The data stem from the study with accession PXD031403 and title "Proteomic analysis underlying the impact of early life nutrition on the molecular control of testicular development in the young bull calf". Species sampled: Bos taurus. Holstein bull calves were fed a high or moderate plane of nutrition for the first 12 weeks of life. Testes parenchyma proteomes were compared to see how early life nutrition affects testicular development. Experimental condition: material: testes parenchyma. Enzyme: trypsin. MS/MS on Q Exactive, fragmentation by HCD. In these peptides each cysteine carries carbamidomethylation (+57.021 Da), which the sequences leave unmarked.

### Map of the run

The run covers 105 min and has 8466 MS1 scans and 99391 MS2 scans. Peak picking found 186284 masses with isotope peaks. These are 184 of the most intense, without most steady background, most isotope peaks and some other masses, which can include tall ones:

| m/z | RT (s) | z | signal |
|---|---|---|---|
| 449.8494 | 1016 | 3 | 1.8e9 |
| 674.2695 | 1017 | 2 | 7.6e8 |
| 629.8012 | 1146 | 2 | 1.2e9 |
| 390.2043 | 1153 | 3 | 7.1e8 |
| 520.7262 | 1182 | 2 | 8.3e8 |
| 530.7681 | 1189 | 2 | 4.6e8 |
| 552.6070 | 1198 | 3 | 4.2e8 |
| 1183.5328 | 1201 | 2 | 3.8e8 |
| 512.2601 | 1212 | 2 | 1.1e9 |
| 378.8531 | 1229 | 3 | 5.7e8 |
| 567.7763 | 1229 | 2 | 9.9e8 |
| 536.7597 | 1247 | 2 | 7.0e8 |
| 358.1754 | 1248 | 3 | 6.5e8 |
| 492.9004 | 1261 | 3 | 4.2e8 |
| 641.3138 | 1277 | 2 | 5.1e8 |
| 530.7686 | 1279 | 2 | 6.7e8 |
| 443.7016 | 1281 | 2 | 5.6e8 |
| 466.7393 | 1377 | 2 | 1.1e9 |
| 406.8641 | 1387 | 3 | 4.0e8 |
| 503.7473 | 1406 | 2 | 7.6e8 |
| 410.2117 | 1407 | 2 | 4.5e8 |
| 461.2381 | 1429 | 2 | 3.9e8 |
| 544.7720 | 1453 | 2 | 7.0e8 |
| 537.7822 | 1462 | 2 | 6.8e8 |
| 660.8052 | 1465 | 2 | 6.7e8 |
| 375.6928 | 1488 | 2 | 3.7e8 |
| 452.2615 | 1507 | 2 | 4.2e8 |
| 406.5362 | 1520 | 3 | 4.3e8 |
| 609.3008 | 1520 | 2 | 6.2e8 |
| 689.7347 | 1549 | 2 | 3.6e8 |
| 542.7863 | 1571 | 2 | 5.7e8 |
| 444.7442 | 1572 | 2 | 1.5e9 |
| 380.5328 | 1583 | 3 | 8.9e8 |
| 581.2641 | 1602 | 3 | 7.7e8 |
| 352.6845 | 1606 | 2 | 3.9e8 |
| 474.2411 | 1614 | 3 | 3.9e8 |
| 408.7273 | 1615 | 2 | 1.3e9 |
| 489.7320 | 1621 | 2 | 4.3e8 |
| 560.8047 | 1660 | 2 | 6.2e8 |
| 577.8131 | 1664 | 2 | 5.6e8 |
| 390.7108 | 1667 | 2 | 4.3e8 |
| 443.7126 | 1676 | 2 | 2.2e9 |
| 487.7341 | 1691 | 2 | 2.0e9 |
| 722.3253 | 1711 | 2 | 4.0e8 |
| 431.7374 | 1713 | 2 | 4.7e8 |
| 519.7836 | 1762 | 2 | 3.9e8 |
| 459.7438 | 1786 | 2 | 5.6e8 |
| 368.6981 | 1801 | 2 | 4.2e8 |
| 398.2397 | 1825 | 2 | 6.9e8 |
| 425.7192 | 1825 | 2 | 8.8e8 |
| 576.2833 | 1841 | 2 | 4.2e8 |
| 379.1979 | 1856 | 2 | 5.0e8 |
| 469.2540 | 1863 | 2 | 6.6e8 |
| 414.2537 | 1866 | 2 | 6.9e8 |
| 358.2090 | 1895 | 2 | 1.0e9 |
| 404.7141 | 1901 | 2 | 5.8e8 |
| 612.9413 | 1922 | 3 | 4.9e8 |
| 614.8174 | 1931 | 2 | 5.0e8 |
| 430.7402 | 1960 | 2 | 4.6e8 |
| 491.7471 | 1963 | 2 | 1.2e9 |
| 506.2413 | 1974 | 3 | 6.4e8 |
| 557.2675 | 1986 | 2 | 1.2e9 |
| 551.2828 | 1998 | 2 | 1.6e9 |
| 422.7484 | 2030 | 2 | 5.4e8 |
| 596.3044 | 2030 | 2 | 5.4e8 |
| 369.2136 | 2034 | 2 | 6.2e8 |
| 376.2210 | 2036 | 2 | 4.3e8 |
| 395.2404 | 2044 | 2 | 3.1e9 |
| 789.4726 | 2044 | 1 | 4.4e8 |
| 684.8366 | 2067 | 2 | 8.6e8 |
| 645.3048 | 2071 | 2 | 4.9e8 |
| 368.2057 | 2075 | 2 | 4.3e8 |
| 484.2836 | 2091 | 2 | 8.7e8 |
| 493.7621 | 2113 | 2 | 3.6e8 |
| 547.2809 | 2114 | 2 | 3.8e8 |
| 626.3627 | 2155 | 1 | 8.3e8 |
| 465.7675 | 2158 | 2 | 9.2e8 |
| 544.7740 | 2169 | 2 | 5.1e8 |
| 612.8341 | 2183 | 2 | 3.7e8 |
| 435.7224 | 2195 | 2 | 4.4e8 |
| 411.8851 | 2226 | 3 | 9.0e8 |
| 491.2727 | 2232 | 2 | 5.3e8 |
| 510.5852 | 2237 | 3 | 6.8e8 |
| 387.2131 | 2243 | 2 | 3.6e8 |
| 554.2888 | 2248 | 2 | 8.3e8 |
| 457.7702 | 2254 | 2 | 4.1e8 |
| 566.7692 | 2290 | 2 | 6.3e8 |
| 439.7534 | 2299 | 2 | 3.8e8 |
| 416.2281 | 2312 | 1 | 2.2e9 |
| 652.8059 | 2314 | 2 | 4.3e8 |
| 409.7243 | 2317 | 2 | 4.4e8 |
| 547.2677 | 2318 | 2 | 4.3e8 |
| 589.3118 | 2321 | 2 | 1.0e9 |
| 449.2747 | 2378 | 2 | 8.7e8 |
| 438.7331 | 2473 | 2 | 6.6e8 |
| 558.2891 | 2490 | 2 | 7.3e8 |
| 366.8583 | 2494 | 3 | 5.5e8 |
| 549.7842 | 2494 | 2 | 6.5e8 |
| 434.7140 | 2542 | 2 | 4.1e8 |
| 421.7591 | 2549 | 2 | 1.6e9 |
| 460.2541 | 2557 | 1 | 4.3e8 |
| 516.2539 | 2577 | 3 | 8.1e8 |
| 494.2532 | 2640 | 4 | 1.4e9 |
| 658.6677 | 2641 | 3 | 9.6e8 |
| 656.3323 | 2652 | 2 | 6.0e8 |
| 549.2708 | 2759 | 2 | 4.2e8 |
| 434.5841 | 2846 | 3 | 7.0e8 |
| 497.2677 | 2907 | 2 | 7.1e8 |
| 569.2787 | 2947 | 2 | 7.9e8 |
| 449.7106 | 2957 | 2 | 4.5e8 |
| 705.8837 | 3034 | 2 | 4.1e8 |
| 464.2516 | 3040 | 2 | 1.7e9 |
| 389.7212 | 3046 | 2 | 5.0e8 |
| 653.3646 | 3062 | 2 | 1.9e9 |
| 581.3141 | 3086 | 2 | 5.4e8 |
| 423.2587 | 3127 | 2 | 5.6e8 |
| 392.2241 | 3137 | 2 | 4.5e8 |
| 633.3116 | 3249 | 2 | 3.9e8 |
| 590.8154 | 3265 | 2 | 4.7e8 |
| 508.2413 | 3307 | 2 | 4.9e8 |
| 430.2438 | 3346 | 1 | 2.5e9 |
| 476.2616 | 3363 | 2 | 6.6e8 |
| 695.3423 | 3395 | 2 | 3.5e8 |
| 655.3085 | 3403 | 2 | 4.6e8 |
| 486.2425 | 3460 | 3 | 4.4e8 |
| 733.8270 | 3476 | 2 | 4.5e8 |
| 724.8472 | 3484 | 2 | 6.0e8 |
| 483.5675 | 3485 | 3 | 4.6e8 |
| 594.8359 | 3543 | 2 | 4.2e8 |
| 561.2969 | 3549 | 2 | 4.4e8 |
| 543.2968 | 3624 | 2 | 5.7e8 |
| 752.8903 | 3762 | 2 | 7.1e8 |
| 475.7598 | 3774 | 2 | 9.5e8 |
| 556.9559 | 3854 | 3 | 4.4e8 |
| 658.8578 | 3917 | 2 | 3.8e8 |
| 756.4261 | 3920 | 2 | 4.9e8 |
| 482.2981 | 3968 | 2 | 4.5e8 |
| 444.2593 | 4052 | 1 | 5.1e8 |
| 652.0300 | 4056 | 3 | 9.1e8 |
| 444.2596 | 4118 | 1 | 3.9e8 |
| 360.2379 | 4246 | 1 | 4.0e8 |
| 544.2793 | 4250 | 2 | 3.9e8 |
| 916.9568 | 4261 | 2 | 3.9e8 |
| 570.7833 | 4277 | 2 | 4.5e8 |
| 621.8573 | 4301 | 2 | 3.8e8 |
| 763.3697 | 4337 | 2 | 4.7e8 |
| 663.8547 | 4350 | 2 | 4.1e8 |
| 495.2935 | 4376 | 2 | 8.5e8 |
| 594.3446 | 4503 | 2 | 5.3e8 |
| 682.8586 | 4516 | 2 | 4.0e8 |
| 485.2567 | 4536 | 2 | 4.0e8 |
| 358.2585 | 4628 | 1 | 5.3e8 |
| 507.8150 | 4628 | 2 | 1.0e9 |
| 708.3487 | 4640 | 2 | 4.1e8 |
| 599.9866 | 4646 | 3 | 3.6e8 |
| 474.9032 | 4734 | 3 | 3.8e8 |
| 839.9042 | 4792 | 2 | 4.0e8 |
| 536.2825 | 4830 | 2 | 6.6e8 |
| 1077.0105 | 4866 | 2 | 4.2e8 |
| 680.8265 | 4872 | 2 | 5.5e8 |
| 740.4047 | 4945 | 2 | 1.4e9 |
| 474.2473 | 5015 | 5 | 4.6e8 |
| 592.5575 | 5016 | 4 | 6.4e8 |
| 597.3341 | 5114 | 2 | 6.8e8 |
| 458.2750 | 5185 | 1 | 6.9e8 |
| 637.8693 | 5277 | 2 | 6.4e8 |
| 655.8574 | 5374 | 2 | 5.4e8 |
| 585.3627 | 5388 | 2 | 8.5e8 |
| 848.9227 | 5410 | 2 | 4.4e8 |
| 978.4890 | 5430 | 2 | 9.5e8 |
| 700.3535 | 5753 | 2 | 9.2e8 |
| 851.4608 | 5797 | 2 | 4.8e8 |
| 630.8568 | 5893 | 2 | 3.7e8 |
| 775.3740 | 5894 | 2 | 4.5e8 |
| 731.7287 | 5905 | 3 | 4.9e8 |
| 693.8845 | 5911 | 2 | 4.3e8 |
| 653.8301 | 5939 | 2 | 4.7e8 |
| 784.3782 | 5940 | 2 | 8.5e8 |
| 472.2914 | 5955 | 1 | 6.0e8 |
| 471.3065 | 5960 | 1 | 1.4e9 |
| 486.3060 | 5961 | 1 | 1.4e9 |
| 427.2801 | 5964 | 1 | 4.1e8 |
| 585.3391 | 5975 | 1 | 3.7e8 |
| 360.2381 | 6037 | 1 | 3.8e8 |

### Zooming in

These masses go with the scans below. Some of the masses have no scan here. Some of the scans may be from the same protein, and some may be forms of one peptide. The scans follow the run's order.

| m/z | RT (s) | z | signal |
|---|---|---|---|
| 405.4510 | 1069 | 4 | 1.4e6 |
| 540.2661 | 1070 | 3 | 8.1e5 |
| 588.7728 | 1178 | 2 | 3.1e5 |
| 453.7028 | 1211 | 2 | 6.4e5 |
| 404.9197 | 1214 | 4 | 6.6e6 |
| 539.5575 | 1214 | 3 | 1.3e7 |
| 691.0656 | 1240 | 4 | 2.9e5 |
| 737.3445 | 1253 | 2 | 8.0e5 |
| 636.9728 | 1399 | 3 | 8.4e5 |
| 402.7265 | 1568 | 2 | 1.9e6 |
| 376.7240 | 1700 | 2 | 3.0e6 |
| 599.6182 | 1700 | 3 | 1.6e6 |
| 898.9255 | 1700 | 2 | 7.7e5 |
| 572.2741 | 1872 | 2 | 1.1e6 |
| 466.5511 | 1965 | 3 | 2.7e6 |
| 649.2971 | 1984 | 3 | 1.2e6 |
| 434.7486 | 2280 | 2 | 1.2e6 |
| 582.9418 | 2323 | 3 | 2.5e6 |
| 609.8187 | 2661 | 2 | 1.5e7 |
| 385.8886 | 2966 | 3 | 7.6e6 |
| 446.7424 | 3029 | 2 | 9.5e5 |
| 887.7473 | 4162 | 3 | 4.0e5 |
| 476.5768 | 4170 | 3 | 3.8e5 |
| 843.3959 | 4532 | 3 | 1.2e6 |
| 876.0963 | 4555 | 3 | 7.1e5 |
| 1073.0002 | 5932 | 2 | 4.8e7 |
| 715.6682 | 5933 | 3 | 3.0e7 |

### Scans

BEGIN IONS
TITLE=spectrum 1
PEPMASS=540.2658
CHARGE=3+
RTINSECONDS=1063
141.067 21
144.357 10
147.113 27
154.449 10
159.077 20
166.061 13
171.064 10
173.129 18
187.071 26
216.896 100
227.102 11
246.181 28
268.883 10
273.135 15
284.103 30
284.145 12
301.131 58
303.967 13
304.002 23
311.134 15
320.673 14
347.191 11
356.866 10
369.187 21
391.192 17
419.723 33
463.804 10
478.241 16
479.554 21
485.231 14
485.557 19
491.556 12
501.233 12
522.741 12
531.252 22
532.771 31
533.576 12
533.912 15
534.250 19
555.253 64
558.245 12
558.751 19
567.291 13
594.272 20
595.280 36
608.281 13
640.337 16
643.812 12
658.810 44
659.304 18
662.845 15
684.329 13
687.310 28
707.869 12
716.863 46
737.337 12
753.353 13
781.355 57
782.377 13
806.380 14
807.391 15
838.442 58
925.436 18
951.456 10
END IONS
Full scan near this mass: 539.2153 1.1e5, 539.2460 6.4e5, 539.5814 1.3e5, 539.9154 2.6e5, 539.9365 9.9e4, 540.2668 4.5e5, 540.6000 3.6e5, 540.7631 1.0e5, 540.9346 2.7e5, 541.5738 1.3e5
Interpreted peaks: 147.11 = y1; 246.18 = y2; 640.34 = y5; 320.67 = y5++; 838.44 = y7; 419.72 = y7++; 532.77 = y9++; 716.86 = y12++; 478.24 = y12+++; 187.07 = b2; 555.25 = b5; 781.36 = b7; 558.75 = b10++; 687.31 = b12++; 159.08 = a2; 753.35 = a7; 369.19 = PRD internal; 595.28 = PRDPE internal
Call: GEPRDPEPTHQEVK, probability 99%
Source protein: WASH complex subunit 2A (WASHC2A, F1MTG3)

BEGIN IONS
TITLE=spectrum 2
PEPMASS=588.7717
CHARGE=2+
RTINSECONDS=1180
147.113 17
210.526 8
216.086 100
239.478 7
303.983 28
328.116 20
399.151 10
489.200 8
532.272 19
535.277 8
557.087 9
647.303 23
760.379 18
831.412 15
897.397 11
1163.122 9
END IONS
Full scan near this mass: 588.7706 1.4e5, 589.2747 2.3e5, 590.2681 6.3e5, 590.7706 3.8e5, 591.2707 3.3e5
Interpreted peaks: 147.11 = y1; 532.27 = y5; 647.30 = y6; 760.38 = y7; 831.41 = y8; 328.12 = b3-H2O; 399.15 = b4-H2O
Call: ESEALDSPSNK, probability 98%
Source protein: Ataxin 1 like (ATXN1L, G3N319)

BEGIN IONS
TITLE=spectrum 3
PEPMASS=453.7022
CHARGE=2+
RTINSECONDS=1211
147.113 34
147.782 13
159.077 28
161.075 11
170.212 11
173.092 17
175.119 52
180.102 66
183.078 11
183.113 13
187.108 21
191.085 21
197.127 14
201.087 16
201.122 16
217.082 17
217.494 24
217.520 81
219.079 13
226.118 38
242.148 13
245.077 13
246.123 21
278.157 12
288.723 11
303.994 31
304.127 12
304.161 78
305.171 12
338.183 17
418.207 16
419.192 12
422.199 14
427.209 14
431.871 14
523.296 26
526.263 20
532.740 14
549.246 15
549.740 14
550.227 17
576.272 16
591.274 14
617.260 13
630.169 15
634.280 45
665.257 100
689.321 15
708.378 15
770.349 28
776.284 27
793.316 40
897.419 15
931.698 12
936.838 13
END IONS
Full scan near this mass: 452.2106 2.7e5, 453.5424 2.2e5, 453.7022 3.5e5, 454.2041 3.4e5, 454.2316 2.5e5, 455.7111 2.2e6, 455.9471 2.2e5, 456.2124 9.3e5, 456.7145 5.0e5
Interpreted peaks: 175.12 = y1; 304.16 = y2; 419.19 = y3; 550.23 = y4; 665.26 = y5; 793.32 = y6; 242.15 = b2; 776.28 = y6-NH3
Call: LQDMDER, probability 99%
Source protein: Thyroid hormone receptor interactor 10 (TRIP10, A2VDU0)

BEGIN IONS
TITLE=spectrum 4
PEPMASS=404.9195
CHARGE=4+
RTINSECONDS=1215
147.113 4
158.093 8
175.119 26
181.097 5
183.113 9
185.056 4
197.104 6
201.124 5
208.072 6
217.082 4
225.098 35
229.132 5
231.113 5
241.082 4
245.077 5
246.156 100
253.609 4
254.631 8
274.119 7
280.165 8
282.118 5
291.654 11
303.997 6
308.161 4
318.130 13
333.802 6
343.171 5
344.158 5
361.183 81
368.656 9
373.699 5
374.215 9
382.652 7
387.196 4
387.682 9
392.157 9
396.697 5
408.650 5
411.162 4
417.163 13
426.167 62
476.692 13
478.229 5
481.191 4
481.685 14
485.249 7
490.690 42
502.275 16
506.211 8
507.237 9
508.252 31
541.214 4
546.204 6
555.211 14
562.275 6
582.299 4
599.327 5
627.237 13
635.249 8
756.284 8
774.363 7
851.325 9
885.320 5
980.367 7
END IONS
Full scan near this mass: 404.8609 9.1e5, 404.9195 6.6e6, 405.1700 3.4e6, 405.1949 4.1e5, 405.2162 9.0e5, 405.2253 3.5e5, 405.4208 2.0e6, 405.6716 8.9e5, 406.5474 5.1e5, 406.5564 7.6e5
Interpreted peaks: 175.12 = y1; 851.33 = b6; 980.37 = b7; 158.09 = y1-NH3
Call: FEEWCVEMAEMR, probability 90%
Source protein: Ubiquitin carboxyl-terminal hydrolase 48 (USP48, A0AAA9TUA9)

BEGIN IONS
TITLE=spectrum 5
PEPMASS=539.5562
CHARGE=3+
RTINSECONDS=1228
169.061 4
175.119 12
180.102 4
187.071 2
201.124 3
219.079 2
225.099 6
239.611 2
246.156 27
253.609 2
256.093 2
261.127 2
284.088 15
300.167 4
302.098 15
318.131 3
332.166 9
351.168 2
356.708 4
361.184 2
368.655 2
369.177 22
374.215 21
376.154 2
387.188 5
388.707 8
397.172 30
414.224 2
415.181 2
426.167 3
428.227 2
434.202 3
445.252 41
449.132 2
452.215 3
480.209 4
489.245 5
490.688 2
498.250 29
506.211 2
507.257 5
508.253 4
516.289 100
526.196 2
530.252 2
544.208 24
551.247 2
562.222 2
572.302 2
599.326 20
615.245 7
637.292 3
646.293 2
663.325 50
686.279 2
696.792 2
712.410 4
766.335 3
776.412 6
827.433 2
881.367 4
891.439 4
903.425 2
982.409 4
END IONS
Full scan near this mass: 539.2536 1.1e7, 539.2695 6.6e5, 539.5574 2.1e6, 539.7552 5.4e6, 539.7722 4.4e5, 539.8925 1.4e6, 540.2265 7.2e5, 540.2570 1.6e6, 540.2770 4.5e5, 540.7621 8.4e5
Interpreted peaks: 175.12 = y1; 766.34 = y6
Call: FEEWCVEMAEMR, probability 60%
Source protein: Ubiquitin carboxyl-terminal hydrolase 48 (USP48, A0AAA9TUA9), if the peptide is right
Apparently also in the isolation window: EGDLM(ox)AAQAR [z=2] - 187.07 = b2; 246.16 = y2; 302.10 = b3; 374.22 = y3; 415.18 = b4; 445.25 = y4; 516.29 = y5; 562.22 = b5; 663.33 = y6; 776.41 = y7; 891.44 = y8

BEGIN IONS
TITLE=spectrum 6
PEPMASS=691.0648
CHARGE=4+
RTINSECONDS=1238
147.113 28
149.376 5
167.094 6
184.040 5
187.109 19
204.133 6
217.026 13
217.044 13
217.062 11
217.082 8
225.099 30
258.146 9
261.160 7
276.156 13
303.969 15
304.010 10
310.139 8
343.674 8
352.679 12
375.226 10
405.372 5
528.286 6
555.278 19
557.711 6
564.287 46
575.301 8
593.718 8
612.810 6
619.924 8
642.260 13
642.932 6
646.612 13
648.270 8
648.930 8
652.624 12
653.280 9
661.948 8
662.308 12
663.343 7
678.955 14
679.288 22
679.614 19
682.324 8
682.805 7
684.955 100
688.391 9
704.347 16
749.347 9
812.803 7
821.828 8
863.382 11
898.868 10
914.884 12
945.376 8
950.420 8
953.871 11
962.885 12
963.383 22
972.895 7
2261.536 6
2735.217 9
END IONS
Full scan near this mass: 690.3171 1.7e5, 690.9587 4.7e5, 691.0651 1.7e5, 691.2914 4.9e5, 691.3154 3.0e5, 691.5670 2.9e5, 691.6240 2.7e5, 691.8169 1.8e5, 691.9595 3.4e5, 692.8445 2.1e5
Interpreted peaks: 147.11 = y1; 261.16 = y2; 662.31 = y6; 749.35 = y7; 863.38 = y8; 950.42 = y9; 704.35 = b6; 352.68 = b6++; 564.29 = b11++; 612.81 = b12++; 343.67 = b6-H2O++; 555.28 = b11-H2O++; 310.14 = PPD internal
Call: HTRPPDPPASAPPDSSSNSNSGSQENK, probability 90%
Source protein: Thyroid hormone receptor interactor 10 (TRIP10, A2VDU0)

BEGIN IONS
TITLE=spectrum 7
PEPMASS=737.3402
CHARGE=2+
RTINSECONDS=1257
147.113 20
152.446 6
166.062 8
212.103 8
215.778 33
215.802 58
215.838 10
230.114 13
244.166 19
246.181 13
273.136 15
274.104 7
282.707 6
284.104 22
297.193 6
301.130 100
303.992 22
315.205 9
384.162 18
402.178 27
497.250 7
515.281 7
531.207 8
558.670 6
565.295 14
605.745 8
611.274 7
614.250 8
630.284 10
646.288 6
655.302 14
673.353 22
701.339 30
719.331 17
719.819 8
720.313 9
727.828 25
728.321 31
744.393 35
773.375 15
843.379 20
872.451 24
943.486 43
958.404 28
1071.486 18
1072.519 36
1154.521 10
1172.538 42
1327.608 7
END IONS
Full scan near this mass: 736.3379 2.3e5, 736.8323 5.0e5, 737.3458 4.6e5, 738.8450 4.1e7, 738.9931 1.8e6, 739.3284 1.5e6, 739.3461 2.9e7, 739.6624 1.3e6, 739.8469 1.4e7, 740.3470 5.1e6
Interpreted peaks: 147.11 = y1; 244.17 = y2; 315.21 = y3; 515.28 = y5; 673.35 = y7; 744.39 = y8; 872.45 = y9; 943.49 = y10; 1072.52 = y11; 274.10 = b3; 531.21 = b5; 297.19 = y3-H2O; 212.10 = ASA-H2O internal; 230.11 = ASA internal
Call: GDTQEAQASAAEAPK, probability 90%
Source protein: a variant or close relative of MAGE domain-containing protein (LOC789863, A0A3Q1MHK1)

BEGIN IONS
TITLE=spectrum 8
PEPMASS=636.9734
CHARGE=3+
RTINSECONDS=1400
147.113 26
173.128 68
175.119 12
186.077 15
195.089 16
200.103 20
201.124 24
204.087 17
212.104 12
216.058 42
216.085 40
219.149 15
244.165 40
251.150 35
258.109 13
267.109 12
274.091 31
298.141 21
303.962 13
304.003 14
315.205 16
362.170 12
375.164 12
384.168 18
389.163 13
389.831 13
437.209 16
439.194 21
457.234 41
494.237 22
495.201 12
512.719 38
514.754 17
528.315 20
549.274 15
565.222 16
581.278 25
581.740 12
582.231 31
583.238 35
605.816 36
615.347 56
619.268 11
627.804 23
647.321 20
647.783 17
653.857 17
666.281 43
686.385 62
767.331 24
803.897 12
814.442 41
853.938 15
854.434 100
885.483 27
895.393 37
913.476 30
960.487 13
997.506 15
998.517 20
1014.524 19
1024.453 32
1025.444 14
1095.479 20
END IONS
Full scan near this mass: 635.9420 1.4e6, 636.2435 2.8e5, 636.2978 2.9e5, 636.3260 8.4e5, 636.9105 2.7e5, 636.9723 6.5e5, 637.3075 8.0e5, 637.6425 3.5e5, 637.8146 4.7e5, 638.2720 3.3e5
Interpreted peaks: 147.11 = y1; 244.17 = y2; 315.21 = y3; 528.32 = y6; 615.35 = y7; 686.39 = y8; 814.44 = y9; 885.48 = y10; 1014.52 = y11; 267.11 = b2; 494.24 = b4; 666.28 = b6; 767.33 = b7; 384.17 = b7++; 895.39 = b8; 512.72 = b9++; 1095.48 = b10; 647.78 = b12++; 997.51 = y11-NH3; 375.16 = b7-H2O++; 439.19 = b8-H2O++
Call: HEVQGDTQEAQASAAAAPK, probability 99%
Source protein: MAGE domain-containing protein (LOC789863, A0A3Q1MHK1)

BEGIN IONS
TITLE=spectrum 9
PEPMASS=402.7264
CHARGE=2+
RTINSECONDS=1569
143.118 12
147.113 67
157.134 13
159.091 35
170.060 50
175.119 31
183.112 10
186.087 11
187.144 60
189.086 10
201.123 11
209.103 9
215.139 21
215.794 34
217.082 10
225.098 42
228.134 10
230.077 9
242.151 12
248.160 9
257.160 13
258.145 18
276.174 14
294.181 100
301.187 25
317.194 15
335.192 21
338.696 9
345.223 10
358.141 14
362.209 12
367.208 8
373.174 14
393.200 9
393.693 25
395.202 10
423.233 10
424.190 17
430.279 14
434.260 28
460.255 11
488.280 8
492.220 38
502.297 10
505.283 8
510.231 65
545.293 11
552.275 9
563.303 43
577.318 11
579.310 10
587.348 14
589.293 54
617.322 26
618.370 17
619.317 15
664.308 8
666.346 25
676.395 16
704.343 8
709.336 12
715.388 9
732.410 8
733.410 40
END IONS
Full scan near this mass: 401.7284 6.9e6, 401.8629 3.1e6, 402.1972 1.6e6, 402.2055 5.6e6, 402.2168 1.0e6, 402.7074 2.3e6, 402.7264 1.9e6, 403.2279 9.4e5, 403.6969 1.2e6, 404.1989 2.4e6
Interpreted peaks: 147.11 = y1; 248.16 = y2; 335.19 = y3; 434.26 = y4; 563.30 = y5; 338.70 = y6++; 733.41 = y7; 367.21 = y7++; 242.15 = b3; 545.29 = y5-H2O
Call: AGLEVSTK, probability 99%
Source protein: Fibulin-2 (FBLN2, E1BEB4)

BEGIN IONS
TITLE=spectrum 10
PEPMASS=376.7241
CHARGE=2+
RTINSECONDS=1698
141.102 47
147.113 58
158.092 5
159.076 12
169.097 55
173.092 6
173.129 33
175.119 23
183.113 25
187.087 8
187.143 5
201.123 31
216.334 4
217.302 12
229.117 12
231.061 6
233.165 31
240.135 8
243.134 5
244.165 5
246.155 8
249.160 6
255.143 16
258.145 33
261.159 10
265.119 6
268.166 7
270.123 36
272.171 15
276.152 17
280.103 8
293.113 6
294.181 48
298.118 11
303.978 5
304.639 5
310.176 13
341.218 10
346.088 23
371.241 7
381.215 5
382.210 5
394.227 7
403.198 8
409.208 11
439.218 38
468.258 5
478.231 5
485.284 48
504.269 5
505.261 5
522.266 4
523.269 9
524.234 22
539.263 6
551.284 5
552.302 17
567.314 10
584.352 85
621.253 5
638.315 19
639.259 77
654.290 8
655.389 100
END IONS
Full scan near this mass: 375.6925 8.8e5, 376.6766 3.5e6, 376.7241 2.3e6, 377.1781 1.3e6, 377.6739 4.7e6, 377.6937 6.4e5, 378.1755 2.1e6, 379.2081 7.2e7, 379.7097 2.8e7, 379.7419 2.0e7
Interpreted peaks: 175.12 = y1; 272.17 = y2; 371.24 = y3; 485.28 = y4; 584.35 = y5; 655.39 = y6; 169.10 = b2; 268.17 = b3; 382.21 = b4; 158.09 = y1-NH3; 255.14 = y2-NH3; 468.26 = y4-NH3; 141.10 = a2
Call: PAVNVPR, probability 99%
Source protein: PDZ and LIM domain 5 (PDLIM5, A0A3Q1N6S6)

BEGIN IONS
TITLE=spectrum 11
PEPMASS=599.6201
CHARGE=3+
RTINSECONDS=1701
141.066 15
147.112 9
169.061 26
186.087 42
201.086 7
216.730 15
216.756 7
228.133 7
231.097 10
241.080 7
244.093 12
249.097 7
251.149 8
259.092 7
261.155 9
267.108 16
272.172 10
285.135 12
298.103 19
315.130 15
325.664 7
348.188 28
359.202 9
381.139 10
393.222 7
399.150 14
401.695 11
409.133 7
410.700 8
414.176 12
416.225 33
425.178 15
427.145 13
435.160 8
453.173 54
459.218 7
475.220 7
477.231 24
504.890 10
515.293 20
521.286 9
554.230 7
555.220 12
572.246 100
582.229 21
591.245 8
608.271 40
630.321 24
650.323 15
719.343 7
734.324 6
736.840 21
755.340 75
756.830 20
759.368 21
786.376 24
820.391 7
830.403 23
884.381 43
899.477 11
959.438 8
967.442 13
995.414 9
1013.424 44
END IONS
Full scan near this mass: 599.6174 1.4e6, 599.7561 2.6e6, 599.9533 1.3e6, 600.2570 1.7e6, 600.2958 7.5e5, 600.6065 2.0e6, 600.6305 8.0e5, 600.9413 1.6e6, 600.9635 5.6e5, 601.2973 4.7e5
Interpreted peaks: 272.17 = y2; 359.20 = y3; 416.23 = y4; 515.29 = y5; 630.32 = y6; 759.37 = y7; 830.40 = y8; 959.44 = y9; 251.15 = b2; 393.22 = b4; 521.29 = b5; 650.32 = b6; 325.66 = b6++; 967.44 = b9; 719.34 = b7-H2O; 820.39 = b8-H2O; 410.70 = b8-H2O++; 475.22 = b9-H2O++
Call: HLAAQESTEAEDVGSPR, probability 99%
Source protein: WASH complex subunit 2A (WASHC2A, F1MTG3)
Apparently also in the isolation window: ANEEFMESNK [z=2] - 147.11 = y1; 186.09 = b2; 261.16 = y2; 315.13 = b3; 348.19 = y3; 477.23 = y4; 608.27 = y5; 755.34 = y6; 884.38 = y7; 1013.42 = y8

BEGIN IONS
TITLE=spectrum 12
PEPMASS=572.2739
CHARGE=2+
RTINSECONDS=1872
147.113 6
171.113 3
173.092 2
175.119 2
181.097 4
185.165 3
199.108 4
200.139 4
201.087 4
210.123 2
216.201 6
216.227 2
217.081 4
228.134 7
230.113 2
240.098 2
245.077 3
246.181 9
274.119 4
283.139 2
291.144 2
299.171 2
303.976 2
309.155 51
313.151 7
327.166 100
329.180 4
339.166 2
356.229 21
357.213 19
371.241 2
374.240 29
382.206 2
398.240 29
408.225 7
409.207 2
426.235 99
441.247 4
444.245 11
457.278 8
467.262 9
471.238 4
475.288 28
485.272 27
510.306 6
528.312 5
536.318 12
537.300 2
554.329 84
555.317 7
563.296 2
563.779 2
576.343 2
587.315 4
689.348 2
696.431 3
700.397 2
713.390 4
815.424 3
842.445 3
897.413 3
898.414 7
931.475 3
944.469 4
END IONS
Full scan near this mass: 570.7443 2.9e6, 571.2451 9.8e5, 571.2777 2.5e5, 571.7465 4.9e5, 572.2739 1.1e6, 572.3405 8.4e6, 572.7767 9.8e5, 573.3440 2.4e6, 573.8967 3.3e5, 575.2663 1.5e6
Interpreted peaks: 147.11 = y1; 576.34 = y5; 713.39 = y6; 842.45 = y7; 274.12 = a2
Call: DWEHSQTLK, probability 70%
Source protein: Macrophage scavenger receptor types I and II (MSR1, P21758), if the peptide is right

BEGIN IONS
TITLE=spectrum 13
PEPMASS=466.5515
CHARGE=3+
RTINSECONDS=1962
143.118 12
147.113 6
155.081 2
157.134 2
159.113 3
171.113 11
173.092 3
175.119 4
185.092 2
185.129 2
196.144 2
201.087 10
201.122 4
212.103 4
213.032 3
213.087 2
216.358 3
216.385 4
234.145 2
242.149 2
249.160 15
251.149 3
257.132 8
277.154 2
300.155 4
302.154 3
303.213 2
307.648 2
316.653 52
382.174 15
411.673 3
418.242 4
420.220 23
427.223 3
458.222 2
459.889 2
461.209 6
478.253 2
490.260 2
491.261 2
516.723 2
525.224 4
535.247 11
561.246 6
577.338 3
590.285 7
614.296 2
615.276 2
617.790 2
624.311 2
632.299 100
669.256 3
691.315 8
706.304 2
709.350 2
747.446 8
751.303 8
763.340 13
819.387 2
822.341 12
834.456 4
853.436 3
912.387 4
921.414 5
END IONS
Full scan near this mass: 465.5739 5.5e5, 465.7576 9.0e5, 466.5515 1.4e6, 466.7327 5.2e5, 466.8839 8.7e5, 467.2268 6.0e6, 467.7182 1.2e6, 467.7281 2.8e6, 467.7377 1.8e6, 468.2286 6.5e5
Interpreted peaks: no ion series assigned
Call: none found

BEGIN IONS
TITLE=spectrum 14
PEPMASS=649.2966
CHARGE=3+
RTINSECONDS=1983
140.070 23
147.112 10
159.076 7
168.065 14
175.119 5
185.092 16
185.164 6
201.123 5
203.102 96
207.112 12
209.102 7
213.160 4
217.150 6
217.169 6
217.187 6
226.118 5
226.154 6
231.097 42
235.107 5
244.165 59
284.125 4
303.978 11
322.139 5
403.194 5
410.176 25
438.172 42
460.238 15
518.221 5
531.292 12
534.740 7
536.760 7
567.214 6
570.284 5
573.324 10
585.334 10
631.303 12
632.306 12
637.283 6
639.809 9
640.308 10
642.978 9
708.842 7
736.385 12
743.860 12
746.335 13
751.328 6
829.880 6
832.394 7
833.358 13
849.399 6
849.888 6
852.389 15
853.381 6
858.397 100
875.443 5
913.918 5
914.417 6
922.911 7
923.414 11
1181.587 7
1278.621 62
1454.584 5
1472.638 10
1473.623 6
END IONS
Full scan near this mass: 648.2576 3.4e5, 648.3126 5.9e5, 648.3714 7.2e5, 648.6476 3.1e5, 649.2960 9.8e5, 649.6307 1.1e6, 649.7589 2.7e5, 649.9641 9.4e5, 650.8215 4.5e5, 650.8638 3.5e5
Interpreted peaks: 147.11 = y1; 244.17 = y2; 460.24 = y4; 573.32 = y5; 736.39 = y6; 1278.62 = y11; 639.81 = y11++; 743.86 = y13++; 829.88 = y15++; 858.40 = y16++; 922.91 = y17++; 231.10 = b2; 226.15 = y2-H2O; 631.30 = y11-NH3++; 849.40 = y16-H2O++; 849.89 = y16-NH3++; 913.92 = y17-H2O++; 203.10 = a2; 185.09 = PS internal; 201.12 = IS internal; 209.10 = AH internal; 640.31 = y11++ 13C; 914.42 = y17-H2O++ 13C; 923.41 = y17++ 13C
Call: TEGGDAHPSETQYISEPK, probability 99%
Source protein: Ubiquitin carboxyl-terminal hydrolase 48 (USP48, A0AAA9TUA9)

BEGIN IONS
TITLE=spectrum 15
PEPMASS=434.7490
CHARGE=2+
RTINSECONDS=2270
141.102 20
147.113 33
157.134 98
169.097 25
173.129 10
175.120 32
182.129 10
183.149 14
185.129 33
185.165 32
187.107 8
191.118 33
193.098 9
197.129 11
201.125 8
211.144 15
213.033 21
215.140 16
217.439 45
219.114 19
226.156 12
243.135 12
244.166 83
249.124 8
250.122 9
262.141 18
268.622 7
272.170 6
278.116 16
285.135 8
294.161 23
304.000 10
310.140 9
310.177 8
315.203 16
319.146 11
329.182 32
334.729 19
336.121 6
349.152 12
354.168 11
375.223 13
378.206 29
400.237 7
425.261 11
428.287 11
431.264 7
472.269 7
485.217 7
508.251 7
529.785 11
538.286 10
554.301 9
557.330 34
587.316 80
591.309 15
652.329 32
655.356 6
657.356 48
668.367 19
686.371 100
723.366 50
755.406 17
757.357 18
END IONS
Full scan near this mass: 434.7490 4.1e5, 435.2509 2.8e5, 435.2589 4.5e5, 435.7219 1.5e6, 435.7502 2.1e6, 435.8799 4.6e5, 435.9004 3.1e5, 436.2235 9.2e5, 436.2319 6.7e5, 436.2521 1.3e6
Interpreted peaks: 147.11 = y1; 244.17 = y2; 315.20 = y3; 755.41 = y7; 378.21 = y7++; 211.14 = b2; 226.16 = y2-H2O; 183.15 = a2
Call: IPQNTAPK, probability 75%
Source protein: Tyrosine-protein kinase receptor (ALK, A0A3Q1MKW9), if the peptide is right
Apparently also in the isolation window: FANYIDK [z=2] - 219.11 = b2; 262.14 = y2; 375.22 = y3; 538.29 = y4; 652.33 = y5; 723.37 = y6

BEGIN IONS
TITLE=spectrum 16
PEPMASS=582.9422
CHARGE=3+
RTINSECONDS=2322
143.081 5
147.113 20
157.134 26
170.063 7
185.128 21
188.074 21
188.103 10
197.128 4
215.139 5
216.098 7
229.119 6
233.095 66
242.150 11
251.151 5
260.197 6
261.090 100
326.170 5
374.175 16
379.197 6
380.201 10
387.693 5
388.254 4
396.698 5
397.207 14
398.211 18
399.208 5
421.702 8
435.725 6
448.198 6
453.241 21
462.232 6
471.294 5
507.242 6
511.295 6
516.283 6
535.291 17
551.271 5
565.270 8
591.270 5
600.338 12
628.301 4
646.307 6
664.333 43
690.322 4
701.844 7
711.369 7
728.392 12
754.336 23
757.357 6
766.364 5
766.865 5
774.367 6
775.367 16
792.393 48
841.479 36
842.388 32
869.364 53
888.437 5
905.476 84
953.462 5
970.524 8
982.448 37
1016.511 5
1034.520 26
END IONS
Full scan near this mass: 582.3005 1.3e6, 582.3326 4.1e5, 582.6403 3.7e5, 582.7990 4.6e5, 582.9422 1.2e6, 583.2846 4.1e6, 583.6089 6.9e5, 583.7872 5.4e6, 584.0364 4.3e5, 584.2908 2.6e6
Interpreted peaks: 147.11 = y1; 507.24 = y5; 842.39 = y8; 421.70 = y8++; 628.30 = y11++; 701.84 = y12++; 766.36 = y13++; 216.10 = b2; 757.36 = y13-H2O++; 188.10 = a2; 766.87 = y13++ 13C
Call: NTEFYHIPTHSDASK, probability 90%
Source protein: PDZ and LIM domain 5 (PDLIM5, A0A3Q1N6S6)
Apparently also in the isolation window: ALIDYENSNK [z=2] - 185.13 = b2; 462.23 = y4; 591.27 = y5; 754.34 = y6; 869.36 = y7; 982.45 = y8

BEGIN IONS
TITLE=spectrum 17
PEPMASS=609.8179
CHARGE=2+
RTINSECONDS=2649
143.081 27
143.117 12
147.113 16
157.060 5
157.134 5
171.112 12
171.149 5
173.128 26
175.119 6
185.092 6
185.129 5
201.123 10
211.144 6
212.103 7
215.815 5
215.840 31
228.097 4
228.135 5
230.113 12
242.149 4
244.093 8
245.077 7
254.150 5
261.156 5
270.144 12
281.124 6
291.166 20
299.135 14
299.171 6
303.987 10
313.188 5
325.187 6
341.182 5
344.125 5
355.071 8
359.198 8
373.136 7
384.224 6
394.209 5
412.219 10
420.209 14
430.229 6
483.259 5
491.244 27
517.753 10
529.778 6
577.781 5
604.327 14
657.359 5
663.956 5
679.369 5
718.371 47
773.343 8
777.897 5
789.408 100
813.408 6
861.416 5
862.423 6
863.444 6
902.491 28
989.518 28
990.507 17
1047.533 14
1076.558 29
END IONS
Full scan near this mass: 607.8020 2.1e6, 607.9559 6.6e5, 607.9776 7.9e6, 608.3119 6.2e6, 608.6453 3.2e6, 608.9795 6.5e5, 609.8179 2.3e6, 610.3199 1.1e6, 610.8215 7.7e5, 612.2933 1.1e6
Interpreted peaks: 147.11 = y1; 291.17 = y3; 420.21 = y4; 491.24 = y5; 604.33 = y6; 718.37 = y7; 789.41 = y8; 902.49 = y9; 989.52 = y10; 1076.56 = y11; 143.08 = b2; 230.11 = b3; 430.23 = b5; 529.78 = y11-H2O++; 212.10 = b3-H2O; 299.14 = b4-H2O; 412.22 = b5-H2O; 483.26 = b6-H2O; 157.13 = LA-CO internal; 173.13 = SL-CO internal; 185.13 = LA internal; 201.12 = SL internal; 228.14 = NL internal; 299.17 = LAN internal
Call: AASSLANLAEGSK, probability 99%
Source protein: WASH complex subunit 2A (WASHC2A, F1MTG3)

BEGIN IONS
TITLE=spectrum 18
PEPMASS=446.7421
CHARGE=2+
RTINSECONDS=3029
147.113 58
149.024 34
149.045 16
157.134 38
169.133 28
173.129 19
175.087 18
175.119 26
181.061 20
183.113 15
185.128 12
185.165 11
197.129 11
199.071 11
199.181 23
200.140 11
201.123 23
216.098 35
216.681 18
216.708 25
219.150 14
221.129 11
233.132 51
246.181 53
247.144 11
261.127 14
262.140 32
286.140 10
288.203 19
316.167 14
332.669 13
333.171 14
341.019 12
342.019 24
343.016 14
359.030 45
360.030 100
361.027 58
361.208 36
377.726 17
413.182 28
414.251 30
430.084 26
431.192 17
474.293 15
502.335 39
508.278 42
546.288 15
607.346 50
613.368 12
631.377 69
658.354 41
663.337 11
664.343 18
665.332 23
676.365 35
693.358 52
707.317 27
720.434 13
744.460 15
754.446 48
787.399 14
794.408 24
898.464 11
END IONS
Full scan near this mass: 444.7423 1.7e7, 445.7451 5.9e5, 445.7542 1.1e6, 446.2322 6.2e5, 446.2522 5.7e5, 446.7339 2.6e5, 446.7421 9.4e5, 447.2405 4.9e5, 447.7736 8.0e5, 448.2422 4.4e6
Interpreted peaks: 147.11 = y1; 262.14 = y2; 361.21 = y3; 508.28 = y4; 607.35 = y5; 720.43 = y6; 286.14 = b3
Call: GDIVFVDK, probability 90%
Source protein: Serine palmitoyltransferase 1 (SPTLC1, Q3MHG1)

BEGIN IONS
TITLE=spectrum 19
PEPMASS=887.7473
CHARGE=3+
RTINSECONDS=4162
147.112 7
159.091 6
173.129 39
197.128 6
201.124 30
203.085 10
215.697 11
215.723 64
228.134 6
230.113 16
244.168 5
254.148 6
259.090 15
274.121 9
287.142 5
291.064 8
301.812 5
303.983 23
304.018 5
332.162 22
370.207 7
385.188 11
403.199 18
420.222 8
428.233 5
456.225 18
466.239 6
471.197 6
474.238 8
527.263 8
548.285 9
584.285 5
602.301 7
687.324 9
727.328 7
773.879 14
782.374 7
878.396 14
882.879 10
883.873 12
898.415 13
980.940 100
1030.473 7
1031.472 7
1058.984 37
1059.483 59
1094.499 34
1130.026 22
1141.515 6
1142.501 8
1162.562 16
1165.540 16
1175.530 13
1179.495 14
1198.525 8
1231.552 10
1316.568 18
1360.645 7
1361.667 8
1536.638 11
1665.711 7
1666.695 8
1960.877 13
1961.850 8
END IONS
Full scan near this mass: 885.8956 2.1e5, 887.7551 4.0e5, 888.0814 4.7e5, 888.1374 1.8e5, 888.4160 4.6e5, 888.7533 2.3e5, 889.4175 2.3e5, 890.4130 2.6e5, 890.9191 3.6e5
Interpreted peaks: 147.11 = y1; 420.22 = y3; 548.29 = y4; 878.40 = y7; 1179.50 = y10; 1316.57 = y11; 1536.64 = y13; 1665.71 = y14; 882.88 = y15++; 1960.88 = y17; 980.94 = y17++; 1030.47 = y18++; 1058.98 = y19++; 1094.50 = y20++; 1130.03 = y21++; 1165.54 = y22++; 201.12 = b2; 332.16 = b3; 403.20 = b4; 474.24 = b5; 602.30 = b7; 385.19 = b4-H2O; 456.23 = b5-H2O; 527.26 = b6-H2O; 584.29 = b7-H2O; 173.13 = a2; 197.13 = VP internal; 203.09 = MA internal; 228.13 = AGV internal; 254.15 = GVP internal; 274.12 = CL internal; 1059.48 = y19++ 13C
Call: SIMAAAGVPVVEGYHGEDQSDQCLK, probability 99%
Source protein: Methylcrotonoyl-CoA carboxylase subunit alpha, mitochondrial (MCCC1, E1BGC1)

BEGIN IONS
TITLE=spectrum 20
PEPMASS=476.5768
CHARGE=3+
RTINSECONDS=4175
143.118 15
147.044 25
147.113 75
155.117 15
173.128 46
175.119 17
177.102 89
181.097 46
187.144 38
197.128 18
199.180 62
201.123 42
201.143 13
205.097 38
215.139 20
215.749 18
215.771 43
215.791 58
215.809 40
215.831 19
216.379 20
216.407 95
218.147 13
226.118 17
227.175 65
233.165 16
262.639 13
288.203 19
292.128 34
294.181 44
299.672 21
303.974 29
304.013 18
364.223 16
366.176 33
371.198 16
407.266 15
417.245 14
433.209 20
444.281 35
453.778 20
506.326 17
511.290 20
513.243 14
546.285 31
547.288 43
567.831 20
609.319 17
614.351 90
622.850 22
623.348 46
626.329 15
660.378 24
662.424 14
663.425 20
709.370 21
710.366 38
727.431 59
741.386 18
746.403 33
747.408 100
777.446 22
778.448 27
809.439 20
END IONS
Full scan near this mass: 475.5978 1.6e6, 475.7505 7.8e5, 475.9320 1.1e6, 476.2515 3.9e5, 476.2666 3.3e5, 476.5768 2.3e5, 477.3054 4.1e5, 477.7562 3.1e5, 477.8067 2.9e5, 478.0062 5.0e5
Interpreted peaks: 147.11 = y1; 444.28 = y4; 366.18 = b3; 513.24 = b4; 626.33 = b5; 201.12 = a2
Call: DLHFLEDNPSLK, probability 90%
Source protein: Serine/threonine-protein kinase SIK3 (SIK2, F1MKW8)
Apparently also in the isolation window: GFSLEELR [z=2] - 175.12 = y1; 205.10 = b2; 288.20 = y2; 292.13 = b3; 417.25 = y3; 546.29 = y4; 746.40 = y6

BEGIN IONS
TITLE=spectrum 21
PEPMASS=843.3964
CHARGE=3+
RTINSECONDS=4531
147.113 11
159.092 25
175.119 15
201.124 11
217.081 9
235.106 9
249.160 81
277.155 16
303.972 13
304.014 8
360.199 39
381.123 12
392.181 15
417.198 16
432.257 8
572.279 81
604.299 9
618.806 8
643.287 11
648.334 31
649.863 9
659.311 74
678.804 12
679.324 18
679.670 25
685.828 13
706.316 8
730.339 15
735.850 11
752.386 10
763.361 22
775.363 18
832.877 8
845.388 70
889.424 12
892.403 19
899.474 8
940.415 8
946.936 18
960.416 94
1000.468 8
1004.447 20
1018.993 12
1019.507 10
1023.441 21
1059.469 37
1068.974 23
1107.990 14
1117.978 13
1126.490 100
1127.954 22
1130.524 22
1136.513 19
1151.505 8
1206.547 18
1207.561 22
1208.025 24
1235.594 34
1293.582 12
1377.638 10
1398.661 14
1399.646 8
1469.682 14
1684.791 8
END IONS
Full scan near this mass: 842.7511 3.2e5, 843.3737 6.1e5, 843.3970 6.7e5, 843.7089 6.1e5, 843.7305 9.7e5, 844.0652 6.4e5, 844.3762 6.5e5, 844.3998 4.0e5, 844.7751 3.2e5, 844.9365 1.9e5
Interpreted peaks: 175.12 = y1; 360.20 = y3; 572.28 = y5; 659.31 = y6; 845.39 = y7; 960.42 = y8; 1130.52 = y10; 1293.58 = y11; 201.12 = b2; 417.20 = b4; 1136.51 = b11; 1235.59 = b12; 1398.66 = b13; 1469.68 = b14; 217.08 = TD internal; 235.11 = YA internal; 159.09 = Imm-W
Call: LSTDLPGHADEVYAVDWSPDGQR, probability 99%
Source protein: Notchless protein homolog 1 (NLE1, Q58D20)
Apparently also in the isolation window: LYDEDDLDRLEQMEDSEGTVR [z=3] - 277.16 = b2; 392.18 = b3; 432.26 = y4; 648.33 = y6; 763.36 = y7; 892.40 = y8; 1023.44 = y9; 1151.51 = y10

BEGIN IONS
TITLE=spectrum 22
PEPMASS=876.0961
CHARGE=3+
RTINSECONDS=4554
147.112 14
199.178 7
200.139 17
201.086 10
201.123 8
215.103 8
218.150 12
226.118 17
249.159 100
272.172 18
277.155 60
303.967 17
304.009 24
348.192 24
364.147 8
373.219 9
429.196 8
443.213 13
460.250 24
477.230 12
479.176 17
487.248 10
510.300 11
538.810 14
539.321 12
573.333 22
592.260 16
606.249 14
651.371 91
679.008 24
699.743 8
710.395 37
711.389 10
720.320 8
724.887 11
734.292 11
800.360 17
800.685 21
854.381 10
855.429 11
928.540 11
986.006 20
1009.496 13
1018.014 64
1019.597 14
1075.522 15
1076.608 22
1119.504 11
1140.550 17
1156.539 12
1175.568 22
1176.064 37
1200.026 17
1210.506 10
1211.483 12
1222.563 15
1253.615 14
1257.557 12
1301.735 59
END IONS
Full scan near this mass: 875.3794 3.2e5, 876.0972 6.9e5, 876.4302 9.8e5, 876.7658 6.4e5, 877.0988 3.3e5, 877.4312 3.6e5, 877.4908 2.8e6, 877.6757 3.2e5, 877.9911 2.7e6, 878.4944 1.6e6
Interpreted peaks: 272.17 = y2; 373.22 = y3; 460.25 = y4; 573.33 = y5; 710.40 = y6; 1019.60 = y9; 510.30 = y9++; 1076.61 = y10; 538.81 = y10++; 1301.74 = y13; 651.37 = y13++; 724.89 = y14++; 855.43 = y16++; 1018.01 = y19++; 1075.52 = y20++; 1175.57 = y22++; 277.16 = b2; 348.19 = b3; 477.23 = b4; 592.26 = b5; 986.01 = y19-CH4SO++; 1009.50 = y19-NH3++; 249.16 = a2; 201.09 = AE internal; 201.12 = LS internal; 226.12 = PGA internal; 364.15 = YAE internal; 479.18 = YAED internal; 734.29 = PNNNFM(ox) internal; 1176.06 = y22++ 13C
Call: IYAEDPNNNFM(ox)PGAGPLVHLSTPR, probability 99%
Source protein: Methylcrotonoyl-CoA carboxylase subunit alpha, mitochondrial (MCCC1, E1BGC1)

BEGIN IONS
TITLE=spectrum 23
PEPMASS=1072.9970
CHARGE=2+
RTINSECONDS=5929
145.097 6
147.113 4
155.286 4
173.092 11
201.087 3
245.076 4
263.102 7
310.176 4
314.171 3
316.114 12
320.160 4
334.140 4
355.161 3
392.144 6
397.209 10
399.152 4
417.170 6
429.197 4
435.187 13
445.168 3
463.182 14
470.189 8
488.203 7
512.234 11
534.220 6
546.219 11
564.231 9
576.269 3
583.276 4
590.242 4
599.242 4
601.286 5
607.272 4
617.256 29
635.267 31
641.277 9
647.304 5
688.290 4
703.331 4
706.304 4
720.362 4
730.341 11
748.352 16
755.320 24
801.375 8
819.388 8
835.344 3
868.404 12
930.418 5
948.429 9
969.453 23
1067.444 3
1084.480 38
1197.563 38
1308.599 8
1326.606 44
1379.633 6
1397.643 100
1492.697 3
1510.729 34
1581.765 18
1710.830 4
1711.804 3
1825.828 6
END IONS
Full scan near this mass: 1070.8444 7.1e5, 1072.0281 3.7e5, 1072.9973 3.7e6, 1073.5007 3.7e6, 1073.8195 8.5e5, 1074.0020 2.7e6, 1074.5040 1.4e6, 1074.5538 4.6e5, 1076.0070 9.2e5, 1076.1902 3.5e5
Interpreted peaks: 147.11 = y1; 310.18 = y2; 397.21 = y3; 512.23 = y4; 641.28 = y5; 755.32 = y6; 868.40 = y7; 969.45 = y8; 1084.48 = y9; 1197.56 = y10; 1326.61 = y11; 1397.64 = y12; 1510.73 = y13; 1581.77 = y14; 1825.83 = y16; 173.09 = b2; 320.16 = b3; 435.19 = b4; 564.23 = b5; 635.27 = b6; 748.35 = b7; 819.39 = b8; 948.43 = b9; 1067.44 = y9-NH3; 1308.60 = y11-H2O; 1379.63 = y12-H2O; 546.22 = b5-H2O; 617.26 = b6-H2O; 730.34 = b7-H2O; 801.38 = b8-H2O; 930.42 = b9-H2O; 145.10 = a2; 607.27 = a6; 201.09 = EA internal; 245.08 = DE internal; 263.10 = FD internal; 314.17 = EAI internal; 316.11 = DEA internal; 334.14 = AFD internal; 392.14 = FDE internal; 429.20 = DEAI internal; 463.18 = AFDE internal
Call: TAFDEAIAELDTLNEDSYK, probability 99%
Source protein: 14-3-3 protein theta (YWHAQ, Q3SZI4)

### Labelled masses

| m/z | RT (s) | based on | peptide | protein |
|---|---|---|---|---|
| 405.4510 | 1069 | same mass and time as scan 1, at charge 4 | GEPRDPEPTHQEVK | WASHC2A |
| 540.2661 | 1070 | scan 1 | GEPRDPEPTHQEVK | WASHC2A |
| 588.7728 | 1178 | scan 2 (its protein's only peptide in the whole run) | ESEALDSPSNK | ATXN1L (rests on one peptide) |
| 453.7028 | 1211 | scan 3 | LQDMDER | TRIP10 |
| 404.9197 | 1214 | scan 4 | FEEWCVEMAEMR | USP48 |
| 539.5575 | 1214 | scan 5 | FEEWCVEMAEMR (uncertain) | USP48, if the peptide is right |
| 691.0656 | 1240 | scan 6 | HTRPPDPPASAPPDSSSNSNSGSQENK | TRIP10 |
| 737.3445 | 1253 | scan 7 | GDTQEAQASAAEAPK | a variant or close relative of MAGE domain-containing protein (A0A3Q1MHK1) |
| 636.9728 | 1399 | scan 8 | HEVQGDTQEAQASAAAAPK | MAGE domain-containing protein (A0A3Q1MHK1) |
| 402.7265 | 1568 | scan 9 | AGLEVSTK | FBLN2 |
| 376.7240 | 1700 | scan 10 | PAVNVPR | PDLIM5 |
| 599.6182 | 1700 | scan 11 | HLAAQESTEAEDVGSPR | WASHC2A |
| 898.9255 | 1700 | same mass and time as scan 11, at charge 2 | HLAAQESTEAEDVGSPR | WASHC2A |
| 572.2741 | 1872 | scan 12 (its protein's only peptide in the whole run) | DWEHSQTLK (uncertain) | MSR1, if the peptide is right (rests on one peptide) |
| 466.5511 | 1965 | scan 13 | unknown | - |
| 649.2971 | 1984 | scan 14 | TEGGDAHPSETQYISEPK | USP48 |
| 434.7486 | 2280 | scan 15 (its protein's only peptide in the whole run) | IPQNTAPK (uncertain) | ALK, if the peptide is right (rests on one peptide) |
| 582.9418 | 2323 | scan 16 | NTEFYHIPTHSDASK | PDLIM5 |
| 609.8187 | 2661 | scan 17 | AASSLANLAEGSK | WASHC2A |
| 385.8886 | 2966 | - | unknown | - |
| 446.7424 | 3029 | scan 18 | GDIVFVDK | SPTLC1 |
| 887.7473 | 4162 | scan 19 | SIMAAAGVPVVEGYHGEDQSDQCLK | MCCC1 |
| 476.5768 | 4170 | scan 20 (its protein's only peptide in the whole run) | DLHFLEDNPSLK | SIK2 (rests on one peptide) |
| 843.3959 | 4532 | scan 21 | LSTDLPGHADEVYAVDWSPDGQR | NLE1 |
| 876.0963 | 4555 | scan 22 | IYAEDPNNNFM(ox)PGAGPLVHLSTPR | MCCC1 |
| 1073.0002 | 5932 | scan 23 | TAFDEAIAELDTLNEDSYK | YWHAQ |
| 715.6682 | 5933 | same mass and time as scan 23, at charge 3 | TAFDEAIAELDTLNEDSYK | YWHAQ |

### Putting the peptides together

- Scans 1, 11 and 17: 3 peptides of WASH complex subunit 2A (WASHC2A, F1MTG3). These scans cover residues 640-653, 1044-1060 and 1146-1158 of its 1333 residues.
- Scans 3 and 6: 2 peptides of Thyroid hormone receptor interactor 10 (TRIP10, A2VDU0). These scans cover residues 216-222 and 486-512 of its 603 residues.
- Scans 4 and 14: 2 peptides of Ubiquitin carboxyl-terminal hydrolase 48 (USP48, A0AAA9TUA9). These scans cover residues 447-458 and 823-840 of its 1036 residues. Scan 5 may belong here too.
- Scans 7 and 8: 2 peptides of MAGE domain-containing protein (LOC789863, A0A3Q1MHK1) or of its close relatives.
- Scans 10 and 16: 2 peptides of PDZ and LIM domain 5 (PDLIM5, A0A3Q1N6S6). These scans cover residues 199-205 and 253-267 of its 601 residues.
- Scans 19 and 22: 2 peptides of Methylcrotonoyl-CoA carboxylase subunit alpha, mitochondrial (MCCC1, E1BGC1). These scans cover residues 192-216 and 410-433 of its 749 residues.